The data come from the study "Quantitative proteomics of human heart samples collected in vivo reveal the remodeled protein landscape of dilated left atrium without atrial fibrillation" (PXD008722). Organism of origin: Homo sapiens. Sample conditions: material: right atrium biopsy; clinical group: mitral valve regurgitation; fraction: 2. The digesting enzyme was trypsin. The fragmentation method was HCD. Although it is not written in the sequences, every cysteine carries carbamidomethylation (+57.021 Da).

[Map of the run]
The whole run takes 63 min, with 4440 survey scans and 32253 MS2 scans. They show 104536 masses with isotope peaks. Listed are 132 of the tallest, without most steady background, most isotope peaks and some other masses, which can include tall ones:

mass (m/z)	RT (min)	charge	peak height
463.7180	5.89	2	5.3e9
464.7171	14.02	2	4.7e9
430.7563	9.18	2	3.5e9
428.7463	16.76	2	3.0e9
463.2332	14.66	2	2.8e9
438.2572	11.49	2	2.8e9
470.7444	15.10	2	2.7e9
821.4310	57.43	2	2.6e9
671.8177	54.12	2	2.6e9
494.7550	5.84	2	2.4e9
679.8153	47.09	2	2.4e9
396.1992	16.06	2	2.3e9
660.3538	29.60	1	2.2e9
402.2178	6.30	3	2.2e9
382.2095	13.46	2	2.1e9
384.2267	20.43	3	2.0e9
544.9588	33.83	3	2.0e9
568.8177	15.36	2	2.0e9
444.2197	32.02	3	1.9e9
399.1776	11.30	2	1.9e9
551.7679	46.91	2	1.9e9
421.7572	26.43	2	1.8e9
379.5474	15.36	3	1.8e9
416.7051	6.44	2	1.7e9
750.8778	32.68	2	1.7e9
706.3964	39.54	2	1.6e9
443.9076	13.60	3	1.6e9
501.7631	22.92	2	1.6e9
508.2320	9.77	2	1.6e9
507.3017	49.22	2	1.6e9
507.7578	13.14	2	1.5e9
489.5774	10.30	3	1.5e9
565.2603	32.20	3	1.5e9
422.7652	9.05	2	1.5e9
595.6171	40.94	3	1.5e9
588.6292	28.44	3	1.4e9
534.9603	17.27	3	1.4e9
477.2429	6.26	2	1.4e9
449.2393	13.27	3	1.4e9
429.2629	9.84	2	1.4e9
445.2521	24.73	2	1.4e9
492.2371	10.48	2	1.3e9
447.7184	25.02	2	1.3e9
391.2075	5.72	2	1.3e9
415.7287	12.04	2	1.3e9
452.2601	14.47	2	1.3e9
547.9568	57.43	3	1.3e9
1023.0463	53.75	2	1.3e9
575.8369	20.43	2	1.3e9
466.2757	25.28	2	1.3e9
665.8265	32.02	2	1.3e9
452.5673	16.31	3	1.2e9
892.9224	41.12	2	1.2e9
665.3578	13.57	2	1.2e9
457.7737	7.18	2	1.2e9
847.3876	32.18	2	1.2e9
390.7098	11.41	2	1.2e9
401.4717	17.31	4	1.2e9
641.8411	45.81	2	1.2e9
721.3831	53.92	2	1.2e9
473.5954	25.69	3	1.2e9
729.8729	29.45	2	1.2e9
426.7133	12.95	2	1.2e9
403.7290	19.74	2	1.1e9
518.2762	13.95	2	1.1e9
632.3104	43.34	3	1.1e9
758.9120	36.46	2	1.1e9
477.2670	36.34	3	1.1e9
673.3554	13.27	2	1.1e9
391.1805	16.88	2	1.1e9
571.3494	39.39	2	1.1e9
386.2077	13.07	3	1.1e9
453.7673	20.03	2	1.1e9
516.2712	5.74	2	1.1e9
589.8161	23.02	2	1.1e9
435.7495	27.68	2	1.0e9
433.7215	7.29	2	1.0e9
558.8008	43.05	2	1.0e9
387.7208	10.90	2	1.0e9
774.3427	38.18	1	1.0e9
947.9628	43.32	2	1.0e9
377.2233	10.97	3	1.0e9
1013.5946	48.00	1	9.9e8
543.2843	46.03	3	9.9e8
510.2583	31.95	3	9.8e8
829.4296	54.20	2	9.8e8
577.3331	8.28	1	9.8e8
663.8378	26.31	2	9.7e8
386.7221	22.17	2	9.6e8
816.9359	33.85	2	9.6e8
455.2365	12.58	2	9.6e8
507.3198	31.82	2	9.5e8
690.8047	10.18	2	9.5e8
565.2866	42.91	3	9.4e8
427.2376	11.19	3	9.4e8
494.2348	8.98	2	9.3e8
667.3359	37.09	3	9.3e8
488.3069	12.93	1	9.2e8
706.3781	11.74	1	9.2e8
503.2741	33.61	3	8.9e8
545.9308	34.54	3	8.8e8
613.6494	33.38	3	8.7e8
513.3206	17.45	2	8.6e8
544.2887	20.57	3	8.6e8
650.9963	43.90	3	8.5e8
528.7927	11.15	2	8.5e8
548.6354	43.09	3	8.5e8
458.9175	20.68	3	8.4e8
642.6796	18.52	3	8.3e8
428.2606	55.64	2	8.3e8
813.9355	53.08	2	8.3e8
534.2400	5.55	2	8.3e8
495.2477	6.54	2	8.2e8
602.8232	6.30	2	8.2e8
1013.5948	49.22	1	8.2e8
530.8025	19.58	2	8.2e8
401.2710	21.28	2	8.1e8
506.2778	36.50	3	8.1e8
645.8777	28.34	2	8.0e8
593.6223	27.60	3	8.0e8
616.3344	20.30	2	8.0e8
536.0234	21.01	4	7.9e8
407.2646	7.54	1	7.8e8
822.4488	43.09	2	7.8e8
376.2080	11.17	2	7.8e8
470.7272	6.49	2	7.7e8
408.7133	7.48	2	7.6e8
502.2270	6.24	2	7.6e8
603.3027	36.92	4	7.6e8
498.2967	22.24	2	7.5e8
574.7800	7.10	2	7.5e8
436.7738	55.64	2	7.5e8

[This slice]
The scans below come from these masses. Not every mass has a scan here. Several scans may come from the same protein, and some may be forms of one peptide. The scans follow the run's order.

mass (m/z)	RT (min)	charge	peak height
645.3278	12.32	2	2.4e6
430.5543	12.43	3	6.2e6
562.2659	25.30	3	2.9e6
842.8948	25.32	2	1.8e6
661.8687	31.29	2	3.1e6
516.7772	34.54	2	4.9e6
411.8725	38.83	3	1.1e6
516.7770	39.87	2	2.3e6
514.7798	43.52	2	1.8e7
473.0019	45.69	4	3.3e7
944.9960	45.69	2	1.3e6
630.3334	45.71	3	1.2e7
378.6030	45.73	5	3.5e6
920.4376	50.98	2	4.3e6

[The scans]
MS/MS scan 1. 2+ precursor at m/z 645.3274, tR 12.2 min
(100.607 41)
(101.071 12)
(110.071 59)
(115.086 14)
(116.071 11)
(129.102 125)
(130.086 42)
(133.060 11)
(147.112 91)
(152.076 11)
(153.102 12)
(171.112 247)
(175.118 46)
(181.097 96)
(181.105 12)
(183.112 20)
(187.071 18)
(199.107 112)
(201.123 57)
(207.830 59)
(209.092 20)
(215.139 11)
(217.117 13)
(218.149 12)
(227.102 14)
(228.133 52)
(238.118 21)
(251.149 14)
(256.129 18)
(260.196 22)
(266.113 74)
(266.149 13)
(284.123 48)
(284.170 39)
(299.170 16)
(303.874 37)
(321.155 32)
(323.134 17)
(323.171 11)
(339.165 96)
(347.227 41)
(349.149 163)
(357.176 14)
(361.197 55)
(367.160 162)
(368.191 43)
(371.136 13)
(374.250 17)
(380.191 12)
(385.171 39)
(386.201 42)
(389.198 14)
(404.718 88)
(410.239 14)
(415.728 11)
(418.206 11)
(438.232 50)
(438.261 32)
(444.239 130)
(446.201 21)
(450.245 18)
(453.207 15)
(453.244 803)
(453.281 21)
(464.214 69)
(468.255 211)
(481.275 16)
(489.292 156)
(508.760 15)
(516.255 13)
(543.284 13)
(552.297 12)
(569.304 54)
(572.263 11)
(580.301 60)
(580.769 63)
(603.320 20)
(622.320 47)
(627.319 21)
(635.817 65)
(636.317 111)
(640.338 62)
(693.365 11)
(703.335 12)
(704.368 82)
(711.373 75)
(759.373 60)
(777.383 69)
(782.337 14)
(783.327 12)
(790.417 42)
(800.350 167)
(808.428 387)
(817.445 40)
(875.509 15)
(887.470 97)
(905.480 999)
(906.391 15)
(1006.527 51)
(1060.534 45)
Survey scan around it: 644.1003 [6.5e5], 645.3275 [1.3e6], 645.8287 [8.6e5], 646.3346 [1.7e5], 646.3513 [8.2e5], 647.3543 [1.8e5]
Proposed sequence: EGPTPPAATPSHK
Estimated confidence: 0.99
Other contenders: none in contention
From: Nascent polypeptide-associated complex subunit alpha, muscle-specific form (NACA, E9PAV3)
Identified fragments:
H immonium 110.071
y1-H2O 129.102
y1-NH3 130.086
y1 147.112
internal PT-CO 171.112
internal PT-H2O 181.097
b2 187.071
internal PT 199.107
a3 256.129
b3-H2O 266.113
internal PPA 266.149
b3 284.123
y2 284.170
a4 357.176
b4-H2O 367.160
b4 385.171
y8^2+ 404.718
internal PPAAT 438.232
y9-H2O^2+ 444.239
y4-H2O 450.245
y9^2+ 453.244
b5-H2O 464.214
y4 468.255
y11-H2O^2+ 543.284
y11^2+ 552.297
y5 569.304
parent-H2O^2+ 636.317
y6 640.338
y7-H2O 693.365
b8-H2O 703.335
y7 711.373
y8-H2O 790.417
y8 808.428
y9-H2O 887.470
y9 905.480
y10 1006.527

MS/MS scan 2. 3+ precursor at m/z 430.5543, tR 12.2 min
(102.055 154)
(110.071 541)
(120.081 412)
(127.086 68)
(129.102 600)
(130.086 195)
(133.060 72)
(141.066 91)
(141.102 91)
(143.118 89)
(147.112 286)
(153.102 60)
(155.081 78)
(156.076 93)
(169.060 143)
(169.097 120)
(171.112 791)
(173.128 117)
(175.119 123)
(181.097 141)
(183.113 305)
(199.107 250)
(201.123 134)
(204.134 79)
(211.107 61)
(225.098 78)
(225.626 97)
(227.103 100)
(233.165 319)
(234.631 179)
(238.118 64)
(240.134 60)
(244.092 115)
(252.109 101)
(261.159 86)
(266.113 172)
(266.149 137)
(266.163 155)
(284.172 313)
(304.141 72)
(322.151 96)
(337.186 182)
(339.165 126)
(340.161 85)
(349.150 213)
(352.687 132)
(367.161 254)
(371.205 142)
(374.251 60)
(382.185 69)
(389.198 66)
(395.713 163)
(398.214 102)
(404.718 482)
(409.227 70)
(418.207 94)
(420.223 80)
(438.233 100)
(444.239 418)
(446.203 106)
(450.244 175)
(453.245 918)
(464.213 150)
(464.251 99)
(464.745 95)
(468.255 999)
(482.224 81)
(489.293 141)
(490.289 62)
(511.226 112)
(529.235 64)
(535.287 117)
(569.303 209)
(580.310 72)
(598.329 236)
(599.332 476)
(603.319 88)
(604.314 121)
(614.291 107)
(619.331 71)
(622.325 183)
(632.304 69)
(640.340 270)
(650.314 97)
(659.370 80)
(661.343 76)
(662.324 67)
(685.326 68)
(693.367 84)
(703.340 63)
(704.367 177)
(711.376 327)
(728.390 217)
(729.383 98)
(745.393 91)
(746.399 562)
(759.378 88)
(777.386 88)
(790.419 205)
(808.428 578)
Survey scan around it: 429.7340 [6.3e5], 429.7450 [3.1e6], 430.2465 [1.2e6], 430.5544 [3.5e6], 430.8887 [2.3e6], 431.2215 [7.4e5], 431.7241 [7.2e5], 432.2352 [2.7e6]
The same neutral mass as scan 1, in a different charge state and at about the same time. The peaks in common include scan 1's y2, y4, y5, y6, y7, y8, y8^2+ and y9^2+.
Proposed sequence: EGPTPPAATPSHK
Estimated confidence: 0.99
Other contenders: none in contention
From: Nascent polypeptide-associated complex subunit alpha, muscle-specific form (NACA, E9PAV3)
Identified fragments:
a1 102.055
H immonium 110.071
internal GP-CO 127.086
y1-H2O 129.102
y1-NH3 130.086
internal PA-CO 141.102
y1 147.112
internal GP 155.081
b2-H2O 169.060
internal PA 169.097
internal PT-CO 171.112
internal PT-H2O 181.097
internal PT 199.107
internal SH 225.098
y4-H2O^2+ 225.626
y4^2+ 234.631
internal PAA 240.134
b3-H2O 266.113
internal PPA 266.149
y2 284.172
internal PSH-H2O 304.141
internal PSH 322.151
internal PPAA 337.186
b4-H2O 367.161
y3 371.205
y8-H2O^2+ 395.713
y8^2+ 404.718
internal PPAAT 438.233
y9-H2O^2+ 444.239
y4-H2O 450.244
y9^2+ 453.245
b5-H2O 464.213
internal PTPPA 464.251
y4 468.255
b5 482.224
internal PTPPAA 535.287
y5 569.303
y6-H2O 622.325
b7-H2O 632.304
y6 640.340
b7 650.314
y7-H2O 693.367
b8-H2O 703.340
y7 711.376
y8-H2O 790.419
y8 808.428

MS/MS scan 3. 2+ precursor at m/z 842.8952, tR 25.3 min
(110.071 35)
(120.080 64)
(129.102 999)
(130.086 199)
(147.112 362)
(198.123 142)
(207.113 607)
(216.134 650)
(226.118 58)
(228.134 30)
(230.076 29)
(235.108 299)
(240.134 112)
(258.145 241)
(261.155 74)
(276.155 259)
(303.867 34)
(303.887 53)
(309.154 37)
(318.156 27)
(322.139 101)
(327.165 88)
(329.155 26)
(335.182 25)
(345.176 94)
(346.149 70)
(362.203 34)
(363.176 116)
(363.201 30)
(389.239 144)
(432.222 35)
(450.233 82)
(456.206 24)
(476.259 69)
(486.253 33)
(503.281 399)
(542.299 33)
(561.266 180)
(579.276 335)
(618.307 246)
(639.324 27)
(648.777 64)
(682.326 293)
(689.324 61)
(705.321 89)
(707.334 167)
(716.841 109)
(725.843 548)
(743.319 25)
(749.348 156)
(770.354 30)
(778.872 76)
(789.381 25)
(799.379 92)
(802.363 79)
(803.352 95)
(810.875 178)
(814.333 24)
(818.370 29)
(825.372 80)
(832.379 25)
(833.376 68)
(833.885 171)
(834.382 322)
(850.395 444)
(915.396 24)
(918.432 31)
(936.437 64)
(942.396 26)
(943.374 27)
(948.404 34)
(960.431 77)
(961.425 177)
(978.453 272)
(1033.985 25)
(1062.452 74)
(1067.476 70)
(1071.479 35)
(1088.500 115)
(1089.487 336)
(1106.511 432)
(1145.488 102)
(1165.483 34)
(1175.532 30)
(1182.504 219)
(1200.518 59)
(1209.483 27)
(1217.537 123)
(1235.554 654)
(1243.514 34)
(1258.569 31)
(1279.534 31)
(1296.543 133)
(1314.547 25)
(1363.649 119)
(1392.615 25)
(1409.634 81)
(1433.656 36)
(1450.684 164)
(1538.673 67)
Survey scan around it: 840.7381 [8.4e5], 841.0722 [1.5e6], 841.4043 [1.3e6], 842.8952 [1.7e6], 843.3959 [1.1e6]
Proposed sequence: SFSKEQQTMDNLEK
Estimated confidence: 0.99
Other contenders: none in contention
From: Tripartite motif-containing protein 55 (TRIM55, Q9BYV6)
Identified fragments:
F immonium 120.080
y1-H2O 129.102
y1-NH3 130.086
y1 147.112
internal SK-H2O 198.123
a2 207.113
internal SK 216.134
internal NL 228.134
internal DN 230.076
b2 235.108
y2-H2O 258.145
y2 276.155
b3 322.139
internal SKE-H2O 327.165
internal SKE 345.176
internal FSK 363.201
y3 389.239
b4-H2O 432.222
b4 450.233
y4-NH3 486.253
y4 503.281
b5-H2O 561.266
b5 579.276
y5 618.307
b11^2+ 648.777
y11^2+ 682.326
b6-H2O 689.324
b12^2+ 705.321
b6 707.334
y12-H2O^2+ 716.841
y12^2+ 725.843
y6 749.348
y13^2+ 799.379
b7-NH3 818.370
y7-H2O 832.379
y7-NH3 833.376
parent-H2O^2+ 833.885
parent-NH3^2+ 834.382
y7 850.395
b8-H2O 918.432
b8 936.437
y8-NH3 961.425
y8 978.453
b9 1067.476
y9-H2O 1088.500
y9-NH3 1089.487
y9 1106.511
b10-NH3 1165.483
b10 1182.504
y10-H2O 1217.537
y10 1235.554
b11-NH3 1279.534
b11 1296.543
y11 1363.649
b12-NH3 1392.615
b12 1409.634
y12-NH3 1433.656
y12 1450.684
b13 1538.673

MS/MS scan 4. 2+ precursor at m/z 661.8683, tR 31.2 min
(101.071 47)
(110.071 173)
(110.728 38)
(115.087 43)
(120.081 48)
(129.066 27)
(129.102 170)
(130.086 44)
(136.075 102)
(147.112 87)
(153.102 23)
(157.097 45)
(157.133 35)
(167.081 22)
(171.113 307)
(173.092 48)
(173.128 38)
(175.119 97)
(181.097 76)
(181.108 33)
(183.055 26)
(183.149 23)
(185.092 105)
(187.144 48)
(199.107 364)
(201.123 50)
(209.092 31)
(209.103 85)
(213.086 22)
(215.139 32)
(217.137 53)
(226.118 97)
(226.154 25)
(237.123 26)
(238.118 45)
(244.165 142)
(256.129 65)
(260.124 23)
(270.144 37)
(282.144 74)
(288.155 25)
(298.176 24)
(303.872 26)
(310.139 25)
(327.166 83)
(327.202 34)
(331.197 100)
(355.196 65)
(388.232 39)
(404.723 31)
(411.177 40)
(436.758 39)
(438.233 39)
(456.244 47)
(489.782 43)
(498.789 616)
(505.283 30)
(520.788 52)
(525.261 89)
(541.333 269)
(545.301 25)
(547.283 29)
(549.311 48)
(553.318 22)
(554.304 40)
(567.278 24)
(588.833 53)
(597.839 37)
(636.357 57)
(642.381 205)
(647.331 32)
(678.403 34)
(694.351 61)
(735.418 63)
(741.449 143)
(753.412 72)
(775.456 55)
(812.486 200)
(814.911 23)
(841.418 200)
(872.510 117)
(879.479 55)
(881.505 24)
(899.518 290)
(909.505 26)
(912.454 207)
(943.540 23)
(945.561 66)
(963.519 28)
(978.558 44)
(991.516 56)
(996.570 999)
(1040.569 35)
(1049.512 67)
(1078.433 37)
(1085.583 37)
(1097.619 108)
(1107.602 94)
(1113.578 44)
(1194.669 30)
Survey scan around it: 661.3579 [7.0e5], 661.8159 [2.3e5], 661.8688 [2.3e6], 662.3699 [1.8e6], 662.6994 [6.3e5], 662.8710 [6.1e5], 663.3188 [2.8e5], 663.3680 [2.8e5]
Proposed sequence: GAPTPSAVTPLSPK
Estimated confidence: 0.99
Other contenders: none in contention
From: Nascent polypeptide-associated complex subunit alpha, muscle-specific form (NACA, E9PAV3)
Identified fragments:
a2 101.071
b2 129.066
y1-H2O 129.102
y1-NH3 130.086
y1 147.112
internal PS-CO 157.097
internal PS-H2O 167.081
internal AV 171.113
internal VT-CO 173.128
internal PT-H2O 181.097
internal PS 185.092
internal PT 199.107
internal VT 201.123
b3 226.118
y2-H2O 226.154
internal PSA-H2O 238.118
y2 244.165
internal PSA 256.129
internal APT 270.144
internal VTP 298.176
b4 327.166
y3 331.197
internal PSAV 355.196
internal PSAVT 456.244
y10-H2O^2+ 489.782
y10^2+ 498.789
y5 541.333
y11^2+ 549.311
y12-H2O^2+ 588.833
y12^2+ 597.839
y6 642.381
y7 741.449
y8 812.486
y9-H2O 881.505
y9 899.518
y10-H2O 978.558
y10 996.570
y11 1097.619
y12 1194.669

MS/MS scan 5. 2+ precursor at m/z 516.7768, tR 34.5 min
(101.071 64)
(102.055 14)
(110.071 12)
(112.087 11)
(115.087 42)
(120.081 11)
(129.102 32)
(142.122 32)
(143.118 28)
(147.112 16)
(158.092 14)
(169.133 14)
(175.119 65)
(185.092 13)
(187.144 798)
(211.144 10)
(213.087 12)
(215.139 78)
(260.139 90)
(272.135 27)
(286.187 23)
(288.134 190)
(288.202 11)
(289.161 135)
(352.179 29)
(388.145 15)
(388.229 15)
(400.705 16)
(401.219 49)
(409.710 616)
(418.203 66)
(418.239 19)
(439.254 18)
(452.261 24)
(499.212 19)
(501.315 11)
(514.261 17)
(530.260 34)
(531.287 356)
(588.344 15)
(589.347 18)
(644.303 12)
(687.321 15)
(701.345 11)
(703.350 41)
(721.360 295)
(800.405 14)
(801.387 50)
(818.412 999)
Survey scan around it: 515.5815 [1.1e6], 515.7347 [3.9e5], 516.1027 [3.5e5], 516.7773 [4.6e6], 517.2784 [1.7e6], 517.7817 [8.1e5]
Proposed sequence: TIPW[Trp->Kynurenin]LENR
Estimated confidence: 0.90
Other contenders: none in contention
From: Alpha-actinin-2 (ACTN2, P35609) (or a close relative)
Identified fragments:
E immonium 102.055
R-NH3 immonium 112.087
y1-NH3 158.092
y1 175.119
a2 187.144
internal IP 211.144
b2 215.139
internal PW[Trp->Kynurenin]-CO 260.139
y2-NH3 272.135
internal PW[Trp->Kynurenin] 288.134
y2 289.161
y5-H2O^2+ 352.179
y6-H2O^2+ 400.705
internal IPW[Trp->Kynurenin] 401.219
y6^2+ 409.710
y3 418.203
y4-NH3 514.261
internal PW[Trp->Kynurenin]LE 530.260
y4 531.287
internal PW[Trp->Kynurenin]LEN 644.303
y5-H2O 703.350
y5 721.360
y6-H2O 800.405
y6-NH3 801.387
y6 818.412

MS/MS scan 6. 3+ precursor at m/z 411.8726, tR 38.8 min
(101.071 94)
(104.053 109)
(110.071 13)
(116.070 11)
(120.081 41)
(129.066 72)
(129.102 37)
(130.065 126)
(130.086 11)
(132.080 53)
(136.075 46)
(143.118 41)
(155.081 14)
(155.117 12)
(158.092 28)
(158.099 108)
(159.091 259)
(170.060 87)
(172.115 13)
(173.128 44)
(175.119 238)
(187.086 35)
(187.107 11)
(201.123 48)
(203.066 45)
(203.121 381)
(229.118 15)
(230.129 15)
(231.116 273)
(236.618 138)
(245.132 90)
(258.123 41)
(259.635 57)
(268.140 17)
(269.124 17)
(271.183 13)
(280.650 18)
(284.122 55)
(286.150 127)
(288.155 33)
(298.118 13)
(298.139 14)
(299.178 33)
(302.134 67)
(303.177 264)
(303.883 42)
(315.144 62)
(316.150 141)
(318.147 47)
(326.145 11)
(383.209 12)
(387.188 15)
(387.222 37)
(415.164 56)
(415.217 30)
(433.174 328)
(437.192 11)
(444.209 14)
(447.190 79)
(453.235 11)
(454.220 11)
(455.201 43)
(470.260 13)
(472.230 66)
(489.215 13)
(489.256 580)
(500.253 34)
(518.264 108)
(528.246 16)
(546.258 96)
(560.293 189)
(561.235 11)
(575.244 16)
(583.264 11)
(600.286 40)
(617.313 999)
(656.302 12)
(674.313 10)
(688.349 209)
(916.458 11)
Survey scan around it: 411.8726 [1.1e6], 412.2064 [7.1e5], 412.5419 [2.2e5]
Proposed sequence: MVSDIAGAWQR
Estimated confidence: 0.99
Other contenders: none in contention
From: Alpha-actinin-2 (ACTN2, P35609)
Identified fragments:
Q immonium 101.071
M immonium 104.053
internal AG 129.066
y1-NH3 158.092
W immonium 159.091
y1 175.119
internal VS 187.107
internal DI-CO 201.123
internal SD 203.066
a2 203.121
internal DI 229.118
internal AW-CO 230.129
b2 231.116
y3-NH3^2+ 236.618
y3^2+ 245.132
internal AW 258.123
y4^2+ 280.650
internal VSD-H2O 284.122
y2-NH3 286.150
internal SDI-H2O 298.139
internal VSD 302.134
y2 303.177
internal WQ 315.144
internal SDI 316.150
b3 318.147
internal SDIA 387.188
b4-H2O 415.164
internal VSDI 415.217
b4 433.174
y3-NH3 472.230
y3 489.256
a5 518.264
b5-H2O 528.246
b5 546.258
y4 560.293
y5-NH3 600.286
y5 617.313
b7-H2O 656.302
b7 674.313
y6 688.349
y8 916.458

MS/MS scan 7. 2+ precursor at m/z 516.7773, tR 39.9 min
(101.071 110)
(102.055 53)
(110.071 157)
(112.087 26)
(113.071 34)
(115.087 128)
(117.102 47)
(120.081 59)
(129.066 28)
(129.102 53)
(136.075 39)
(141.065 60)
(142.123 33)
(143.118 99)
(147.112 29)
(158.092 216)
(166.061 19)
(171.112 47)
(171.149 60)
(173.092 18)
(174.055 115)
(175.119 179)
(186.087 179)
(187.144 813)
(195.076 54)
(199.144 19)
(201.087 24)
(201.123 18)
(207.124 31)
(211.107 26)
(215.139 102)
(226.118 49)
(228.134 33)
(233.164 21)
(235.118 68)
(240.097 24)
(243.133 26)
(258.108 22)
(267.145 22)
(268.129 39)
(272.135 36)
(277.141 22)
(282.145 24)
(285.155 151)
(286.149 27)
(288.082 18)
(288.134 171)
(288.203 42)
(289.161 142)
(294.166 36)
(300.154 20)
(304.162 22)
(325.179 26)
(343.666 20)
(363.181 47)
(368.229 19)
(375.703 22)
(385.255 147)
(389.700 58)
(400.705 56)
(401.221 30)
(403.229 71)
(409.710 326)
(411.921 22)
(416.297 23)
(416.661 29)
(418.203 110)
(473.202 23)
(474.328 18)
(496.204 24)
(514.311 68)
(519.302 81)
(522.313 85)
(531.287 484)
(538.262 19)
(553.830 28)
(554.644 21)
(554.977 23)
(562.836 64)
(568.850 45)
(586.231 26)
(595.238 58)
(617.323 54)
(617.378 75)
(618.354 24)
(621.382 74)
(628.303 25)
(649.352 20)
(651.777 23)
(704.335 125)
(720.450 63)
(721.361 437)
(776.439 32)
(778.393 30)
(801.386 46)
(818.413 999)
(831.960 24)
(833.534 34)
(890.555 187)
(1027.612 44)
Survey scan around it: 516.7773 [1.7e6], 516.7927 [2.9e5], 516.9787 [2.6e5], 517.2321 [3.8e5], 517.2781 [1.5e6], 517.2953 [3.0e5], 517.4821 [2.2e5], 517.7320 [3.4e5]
The same precursor as scan 5, but 5 min later. The peaks in common include scan 5's b2, y1, y2, y3, y4, y5, y6 and y6^2+.
Proposed sequence: TIPW[Trp->Kynurenin]LENR
Estimated confidence: 0.90
Other contenders: none in contention
From: Alpha-actinin-2 (ACTN2, P35609) (or a close relative)
Identified fragments:
E immonium 102.055
R-NH3 immonium 112.087
y1-NH3 158.092
y1 175.119
a2 187.144
b2 215.139
internal LE 243.133
y2-NH3 272.135
internal PW[Trp->Kynurenin] 288.134
y2 289.161
internal W[Trp->Kynurenin]L 304.162
y6-H2O^2+ 400.705
y6^2+ 409.710
y3 418.203
y4 531.287
y5-NH3 704.335
y5 721.361
y6-NH3 801.386
y6 818.413

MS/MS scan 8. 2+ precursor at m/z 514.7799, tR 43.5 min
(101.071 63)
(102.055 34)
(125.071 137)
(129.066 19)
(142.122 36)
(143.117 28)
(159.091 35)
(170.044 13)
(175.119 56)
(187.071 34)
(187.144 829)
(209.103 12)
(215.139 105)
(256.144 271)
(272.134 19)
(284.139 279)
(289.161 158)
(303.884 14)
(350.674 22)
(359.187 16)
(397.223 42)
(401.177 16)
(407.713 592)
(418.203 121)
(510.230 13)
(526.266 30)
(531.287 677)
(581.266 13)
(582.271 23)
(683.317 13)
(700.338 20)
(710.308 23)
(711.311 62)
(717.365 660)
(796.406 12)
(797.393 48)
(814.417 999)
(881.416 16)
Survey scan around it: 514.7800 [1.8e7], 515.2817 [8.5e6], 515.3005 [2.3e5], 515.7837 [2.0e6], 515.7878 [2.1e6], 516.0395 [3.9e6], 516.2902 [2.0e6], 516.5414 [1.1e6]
Relative to scan 5, the neutral mass is about 3.99 Da lighter. Shared peaks include scan 5's b2, y1, y2, y3 and y4. Moved by the same mass, divided by the ion's charge: scan 5's y5 to 717.365, y6 to 814.417, y6^2+ to 407.713.
Proposed sequence: TIPWLENR
Estimated confidence: 0.99
Other contenders: none in contention
From: Alpha-actinin-2 (ACTN2, P35609) (or a close relative)
Identified fragments:
E immonium 102.055
W immonium 159.091
y1 175.119
a2 187.144
b2 215.139
internal PW-CO 256.144
y2-NH3 272.134
internal PW 284.139
y2 289.161
y5-NH3^2+ 350.674
y5^2+ 359.187
internal IPW 397.223
y3-NH3 401.177
y6^2+ 407.713
y3 418.203
internal PWLE 526.266
y4 531.287
y5-NH3 700.338
y5 717.365
y6-H2O 796.406
y6-NH3 797.393
y6 814.417

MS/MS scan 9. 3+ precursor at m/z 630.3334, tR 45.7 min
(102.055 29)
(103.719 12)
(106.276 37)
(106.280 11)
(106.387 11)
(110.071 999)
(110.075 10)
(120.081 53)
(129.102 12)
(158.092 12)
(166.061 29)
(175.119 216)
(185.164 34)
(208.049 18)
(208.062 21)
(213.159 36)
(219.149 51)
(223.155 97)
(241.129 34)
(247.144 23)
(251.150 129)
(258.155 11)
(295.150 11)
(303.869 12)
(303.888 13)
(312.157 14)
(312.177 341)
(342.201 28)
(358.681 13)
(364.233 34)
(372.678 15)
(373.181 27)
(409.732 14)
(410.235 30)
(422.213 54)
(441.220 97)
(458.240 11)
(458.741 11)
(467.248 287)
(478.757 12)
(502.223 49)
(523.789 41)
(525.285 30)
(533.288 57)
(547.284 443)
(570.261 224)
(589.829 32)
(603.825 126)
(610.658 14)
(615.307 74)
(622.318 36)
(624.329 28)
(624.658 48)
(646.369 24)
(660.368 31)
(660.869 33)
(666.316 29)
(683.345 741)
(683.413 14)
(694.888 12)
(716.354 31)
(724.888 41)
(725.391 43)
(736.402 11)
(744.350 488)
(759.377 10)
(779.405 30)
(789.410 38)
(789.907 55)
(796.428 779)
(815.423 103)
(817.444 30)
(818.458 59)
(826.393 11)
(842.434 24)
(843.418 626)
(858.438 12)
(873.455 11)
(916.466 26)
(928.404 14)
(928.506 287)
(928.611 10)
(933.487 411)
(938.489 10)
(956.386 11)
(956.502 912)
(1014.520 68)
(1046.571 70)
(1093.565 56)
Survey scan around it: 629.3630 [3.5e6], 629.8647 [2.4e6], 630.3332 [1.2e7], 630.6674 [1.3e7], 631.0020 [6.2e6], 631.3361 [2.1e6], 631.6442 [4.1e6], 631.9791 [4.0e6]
Proposed sequence: TRDELEVIHLIEEHR
Estimated confidence: 0.99
Other contenders: none in contention
From: RNA-binding protein RO60 (RO60, P10155)
Identified fragments:
E immonium 102.055
H immonium 110.071
y1-NH3 158.092
y1 175.119
internal VI-CO 185.164
internal VI 213.159
internal IH-CO 223.155
b2-NH3 241.129
internal IH 251.150
b2 258.155
y2-NH3 295.150
y2 312.177
internal LEV 342.201
internal IHL 364.233
b6^2+ 372.678
b3 373.181
b7^2+ 422.213
y3 441.220
y7-H2O^2+ 458.240
y7-H2O^2+ 13C 458.741
y7^2+ 467.248
b8^2+ 478.757
b4 502.223
y8^2+ 523.789
b9^2+ 547.284
y4 570.261
b10^2+ 603.825
b5 615.307
parent-H2O^3+ 624.329
parent-NH3^3+ 624.658
b11^2+ 660.368
b11^2+ 13C 660.869
y5-NH3 666.316
y5 683.345
a6 716.354
b12^2+ 724.888
b12^2+ 13C 725.391
b6 744.350
y6-NH3 779.405
b13^2+ 789.410
b13^2+ 13C 789.907
y6 796.428
a7 815.423
b7-NH3 826.393
b7 843.418
y7-NH3 916.466
a8 928.506
y7 933.487
b8-H2O 938.489
b8 956.502
y8 1046.571
b9 1093.565

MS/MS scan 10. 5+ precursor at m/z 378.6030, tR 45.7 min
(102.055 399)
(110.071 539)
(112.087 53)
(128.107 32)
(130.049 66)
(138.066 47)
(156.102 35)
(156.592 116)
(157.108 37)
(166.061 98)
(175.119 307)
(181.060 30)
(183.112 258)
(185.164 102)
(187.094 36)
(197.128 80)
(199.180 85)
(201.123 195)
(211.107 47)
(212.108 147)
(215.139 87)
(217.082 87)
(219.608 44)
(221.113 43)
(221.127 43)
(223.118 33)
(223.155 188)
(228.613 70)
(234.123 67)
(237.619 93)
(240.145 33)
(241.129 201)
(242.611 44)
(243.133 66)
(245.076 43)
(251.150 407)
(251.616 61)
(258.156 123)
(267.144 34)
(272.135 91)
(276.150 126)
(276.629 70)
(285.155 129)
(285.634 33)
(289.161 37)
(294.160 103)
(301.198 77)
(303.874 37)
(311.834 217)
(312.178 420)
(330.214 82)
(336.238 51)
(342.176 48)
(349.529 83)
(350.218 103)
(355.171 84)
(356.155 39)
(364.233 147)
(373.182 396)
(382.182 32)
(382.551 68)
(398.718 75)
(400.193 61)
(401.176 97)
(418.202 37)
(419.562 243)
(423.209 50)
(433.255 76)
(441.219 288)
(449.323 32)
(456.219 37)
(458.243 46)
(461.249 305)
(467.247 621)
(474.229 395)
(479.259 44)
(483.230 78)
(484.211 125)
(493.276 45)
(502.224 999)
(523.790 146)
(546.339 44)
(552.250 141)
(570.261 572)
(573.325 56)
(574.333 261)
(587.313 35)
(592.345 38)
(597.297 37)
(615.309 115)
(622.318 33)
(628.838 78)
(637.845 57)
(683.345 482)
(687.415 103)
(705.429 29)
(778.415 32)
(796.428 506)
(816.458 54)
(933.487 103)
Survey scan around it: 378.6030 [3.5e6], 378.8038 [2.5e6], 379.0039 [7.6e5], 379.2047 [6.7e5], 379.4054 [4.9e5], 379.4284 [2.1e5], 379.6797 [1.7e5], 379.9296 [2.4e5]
The same neutral mass as scan 9, at another charge and at about the same time. The peaks in common include scan 9's y2, y3, y4, y5, y6, y7, y7^2+ and y8^2+.
Proposed sequence: TRDELEVIHLIEEHR
Estimated confidence: 0.99
Other contenders: none in contention
From: RNA-binding protein RO60 (RO60, P10155)
Identified fragments:
E immonium 102.055
H immonium 110.071
R-NH3 immonium 112.087
y2^2+ 156.592
y1-H2O 157.108
y1 175.119
b3^2+ 187.094
y3-H2O^2+ 212.108
internal EL-CO 215.139
internal DE-CO 217.082
y3^2+ 221.113
internal IH-CO 223.155
b2-H2O 240.145
b2-NH3 241.129
b4-H2O^2+ 242.611
internal EL 243.133
internal DE 245.076
internal IH 251.150
b4^2+ 251.616
b2 258.156
internal RD 272.135
y4-H2O^2+ 276.629
y4^2+ 285.634
y7^3+ 311.834
y2 312.178
y5^2+ 342.176
y8^3+ 349.529
internal VIH 350.218
b3-H2O 355.171
b3-NH3 356.155
internal IHL 364.233
b3 373.182
y9^3+ 382.551
y6^2+ 398.718
internal RDE 401.176
y3-H2O 423.209
y3 441.219
y7-H2O^2+ 458.243
y7^2+ 467.247
a4 474.229
internal EVIH 479.259
b4-H2O 484.211
internal HLIE 493.276
b4 502.224
y8^2+ 523.790
y4-H2O 552.250
y4 570.261
y9^2+ 573.325
a5 587.313
b5-H2O 597.297
b5 615.309
y10-H2O^2+ 628.838
y10^2+ 637.845
y5 683.345
y6-H2O 778.415
y6 796.428
y7 933.487

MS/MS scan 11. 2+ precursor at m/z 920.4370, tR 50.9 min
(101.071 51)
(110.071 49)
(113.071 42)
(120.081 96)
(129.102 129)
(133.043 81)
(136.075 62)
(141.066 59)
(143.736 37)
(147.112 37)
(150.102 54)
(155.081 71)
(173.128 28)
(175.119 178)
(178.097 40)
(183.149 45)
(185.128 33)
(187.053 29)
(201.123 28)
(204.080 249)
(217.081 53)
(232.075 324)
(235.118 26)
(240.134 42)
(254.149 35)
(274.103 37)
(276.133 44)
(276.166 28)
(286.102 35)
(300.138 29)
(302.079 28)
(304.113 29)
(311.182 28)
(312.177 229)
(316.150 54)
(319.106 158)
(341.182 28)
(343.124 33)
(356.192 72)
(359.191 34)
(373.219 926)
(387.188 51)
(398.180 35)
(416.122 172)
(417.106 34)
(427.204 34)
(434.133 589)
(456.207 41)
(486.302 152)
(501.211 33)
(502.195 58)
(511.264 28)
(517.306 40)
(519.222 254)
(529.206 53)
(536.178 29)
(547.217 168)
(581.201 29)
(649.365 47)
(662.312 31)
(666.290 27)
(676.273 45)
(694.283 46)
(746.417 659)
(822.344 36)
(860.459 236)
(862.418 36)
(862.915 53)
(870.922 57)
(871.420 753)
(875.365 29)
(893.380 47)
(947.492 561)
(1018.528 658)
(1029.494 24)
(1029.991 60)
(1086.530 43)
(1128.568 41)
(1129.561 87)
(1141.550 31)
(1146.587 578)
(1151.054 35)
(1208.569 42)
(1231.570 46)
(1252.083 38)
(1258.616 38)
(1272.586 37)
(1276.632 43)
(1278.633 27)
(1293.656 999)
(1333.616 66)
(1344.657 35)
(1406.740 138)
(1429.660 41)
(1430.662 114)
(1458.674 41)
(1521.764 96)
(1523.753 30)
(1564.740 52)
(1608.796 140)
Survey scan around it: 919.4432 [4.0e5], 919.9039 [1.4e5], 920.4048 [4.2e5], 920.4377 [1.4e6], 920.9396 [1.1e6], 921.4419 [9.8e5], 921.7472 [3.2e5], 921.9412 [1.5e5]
Proposed sequence: CASDIFQASNPYLPTR
Estimated confidence: 0.99
Other contenders: none in contention
From: Tripartite motif-containing protein 55 (TRIM55, Q9BYV6)
Identified fragments:
Q immonium 101.071
F immonium 120.081
a1 133.043
Y immonium 136.075
y1 175.119
a2 204.080
b2 232.075
internal ASD 274.103
internal FQ 276.133
y2 276.166
internal SDI 316.150
b3 319.106
y3-NH3 356.192
y3 373.219
internal ASDI 387.188
b4-H2O 416.122
b4 434.133
y4 486.302
a5 519.222
b5-H2O 529.206
b5 547.217
y5 649.365
a6 666.290
b6-H2O 676.273
b6 694.283
y6 746.417
b7 822.344
y7 860.459
b8-H2O 875.365
b8 893.380
y8 947.492
y9 1018.528
y10-H2O 1128.568
y10-NH3 1129.561
y10 1146.587
y11-NH3 1276.632
y11 1293.656
y12 1406.740
y13 1521.764
y14 1608.796

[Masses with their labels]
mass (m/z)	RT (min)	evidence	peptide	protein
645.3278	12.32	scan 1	EGPTPPAATPSHK	NACA
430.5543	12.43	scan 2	EGPTPPAATPSHK	NACA
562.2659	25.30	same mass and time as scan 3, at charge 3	SFSKEQQTMDNLEK	TRIM55
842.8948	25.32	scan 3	SFSKEQQTMDNLEK	TRIM55
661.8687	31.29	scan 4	GAPTPSAVTPLSPK	NACA
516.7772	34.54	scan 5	TIPW[Trp->Kynurenin]LENR	ACTN2 (or a close relative)
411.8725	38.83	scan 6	MVSDIAGAWQR	ACTN2
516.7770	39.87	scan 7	TIPW[Trp->Kynurenin]LENR	ACTN2 (or a close relative)
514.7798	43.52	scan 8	TIPWLENR	ACTN2 (or a close relative)
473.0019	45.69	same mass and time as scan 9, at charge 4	TRDELEVIHLIEEHR	RO60
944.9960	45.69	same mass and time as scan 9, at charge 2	TRDELEVIHLIEEHR	RO60
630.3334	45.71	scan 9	TRDELEVIHLIEEHR	RO60
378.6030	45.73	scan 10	TRDELEVIHLIEEHR	RO60
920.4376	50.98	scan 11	CASDIFQASNPYLPTR	TRIM55

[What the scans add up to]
- Scans 1, 2 and 4: 2 peptides of Nascent polypeptide-associated complex subunit alpha, muscle-specific form (NACA, E9PAV3). These scans cover residues 863-876 and 1367-1379 of its 2078 residues.
- Scans 3 and 11: 2 peptides of Tripartite motif-containing protein 55 (TRIM55, Q9BYV6). These scans cover residues 9-22 and 50-65 of its 548 residues.
- Scans 5, 6, 7 and 8: 2 peptides of Alpha-actinin-2 (ACTN2, P35609). These scans cover residues 300-307 and 367-377 of its 894 residues. 1 of the peptides could also come from a close relative.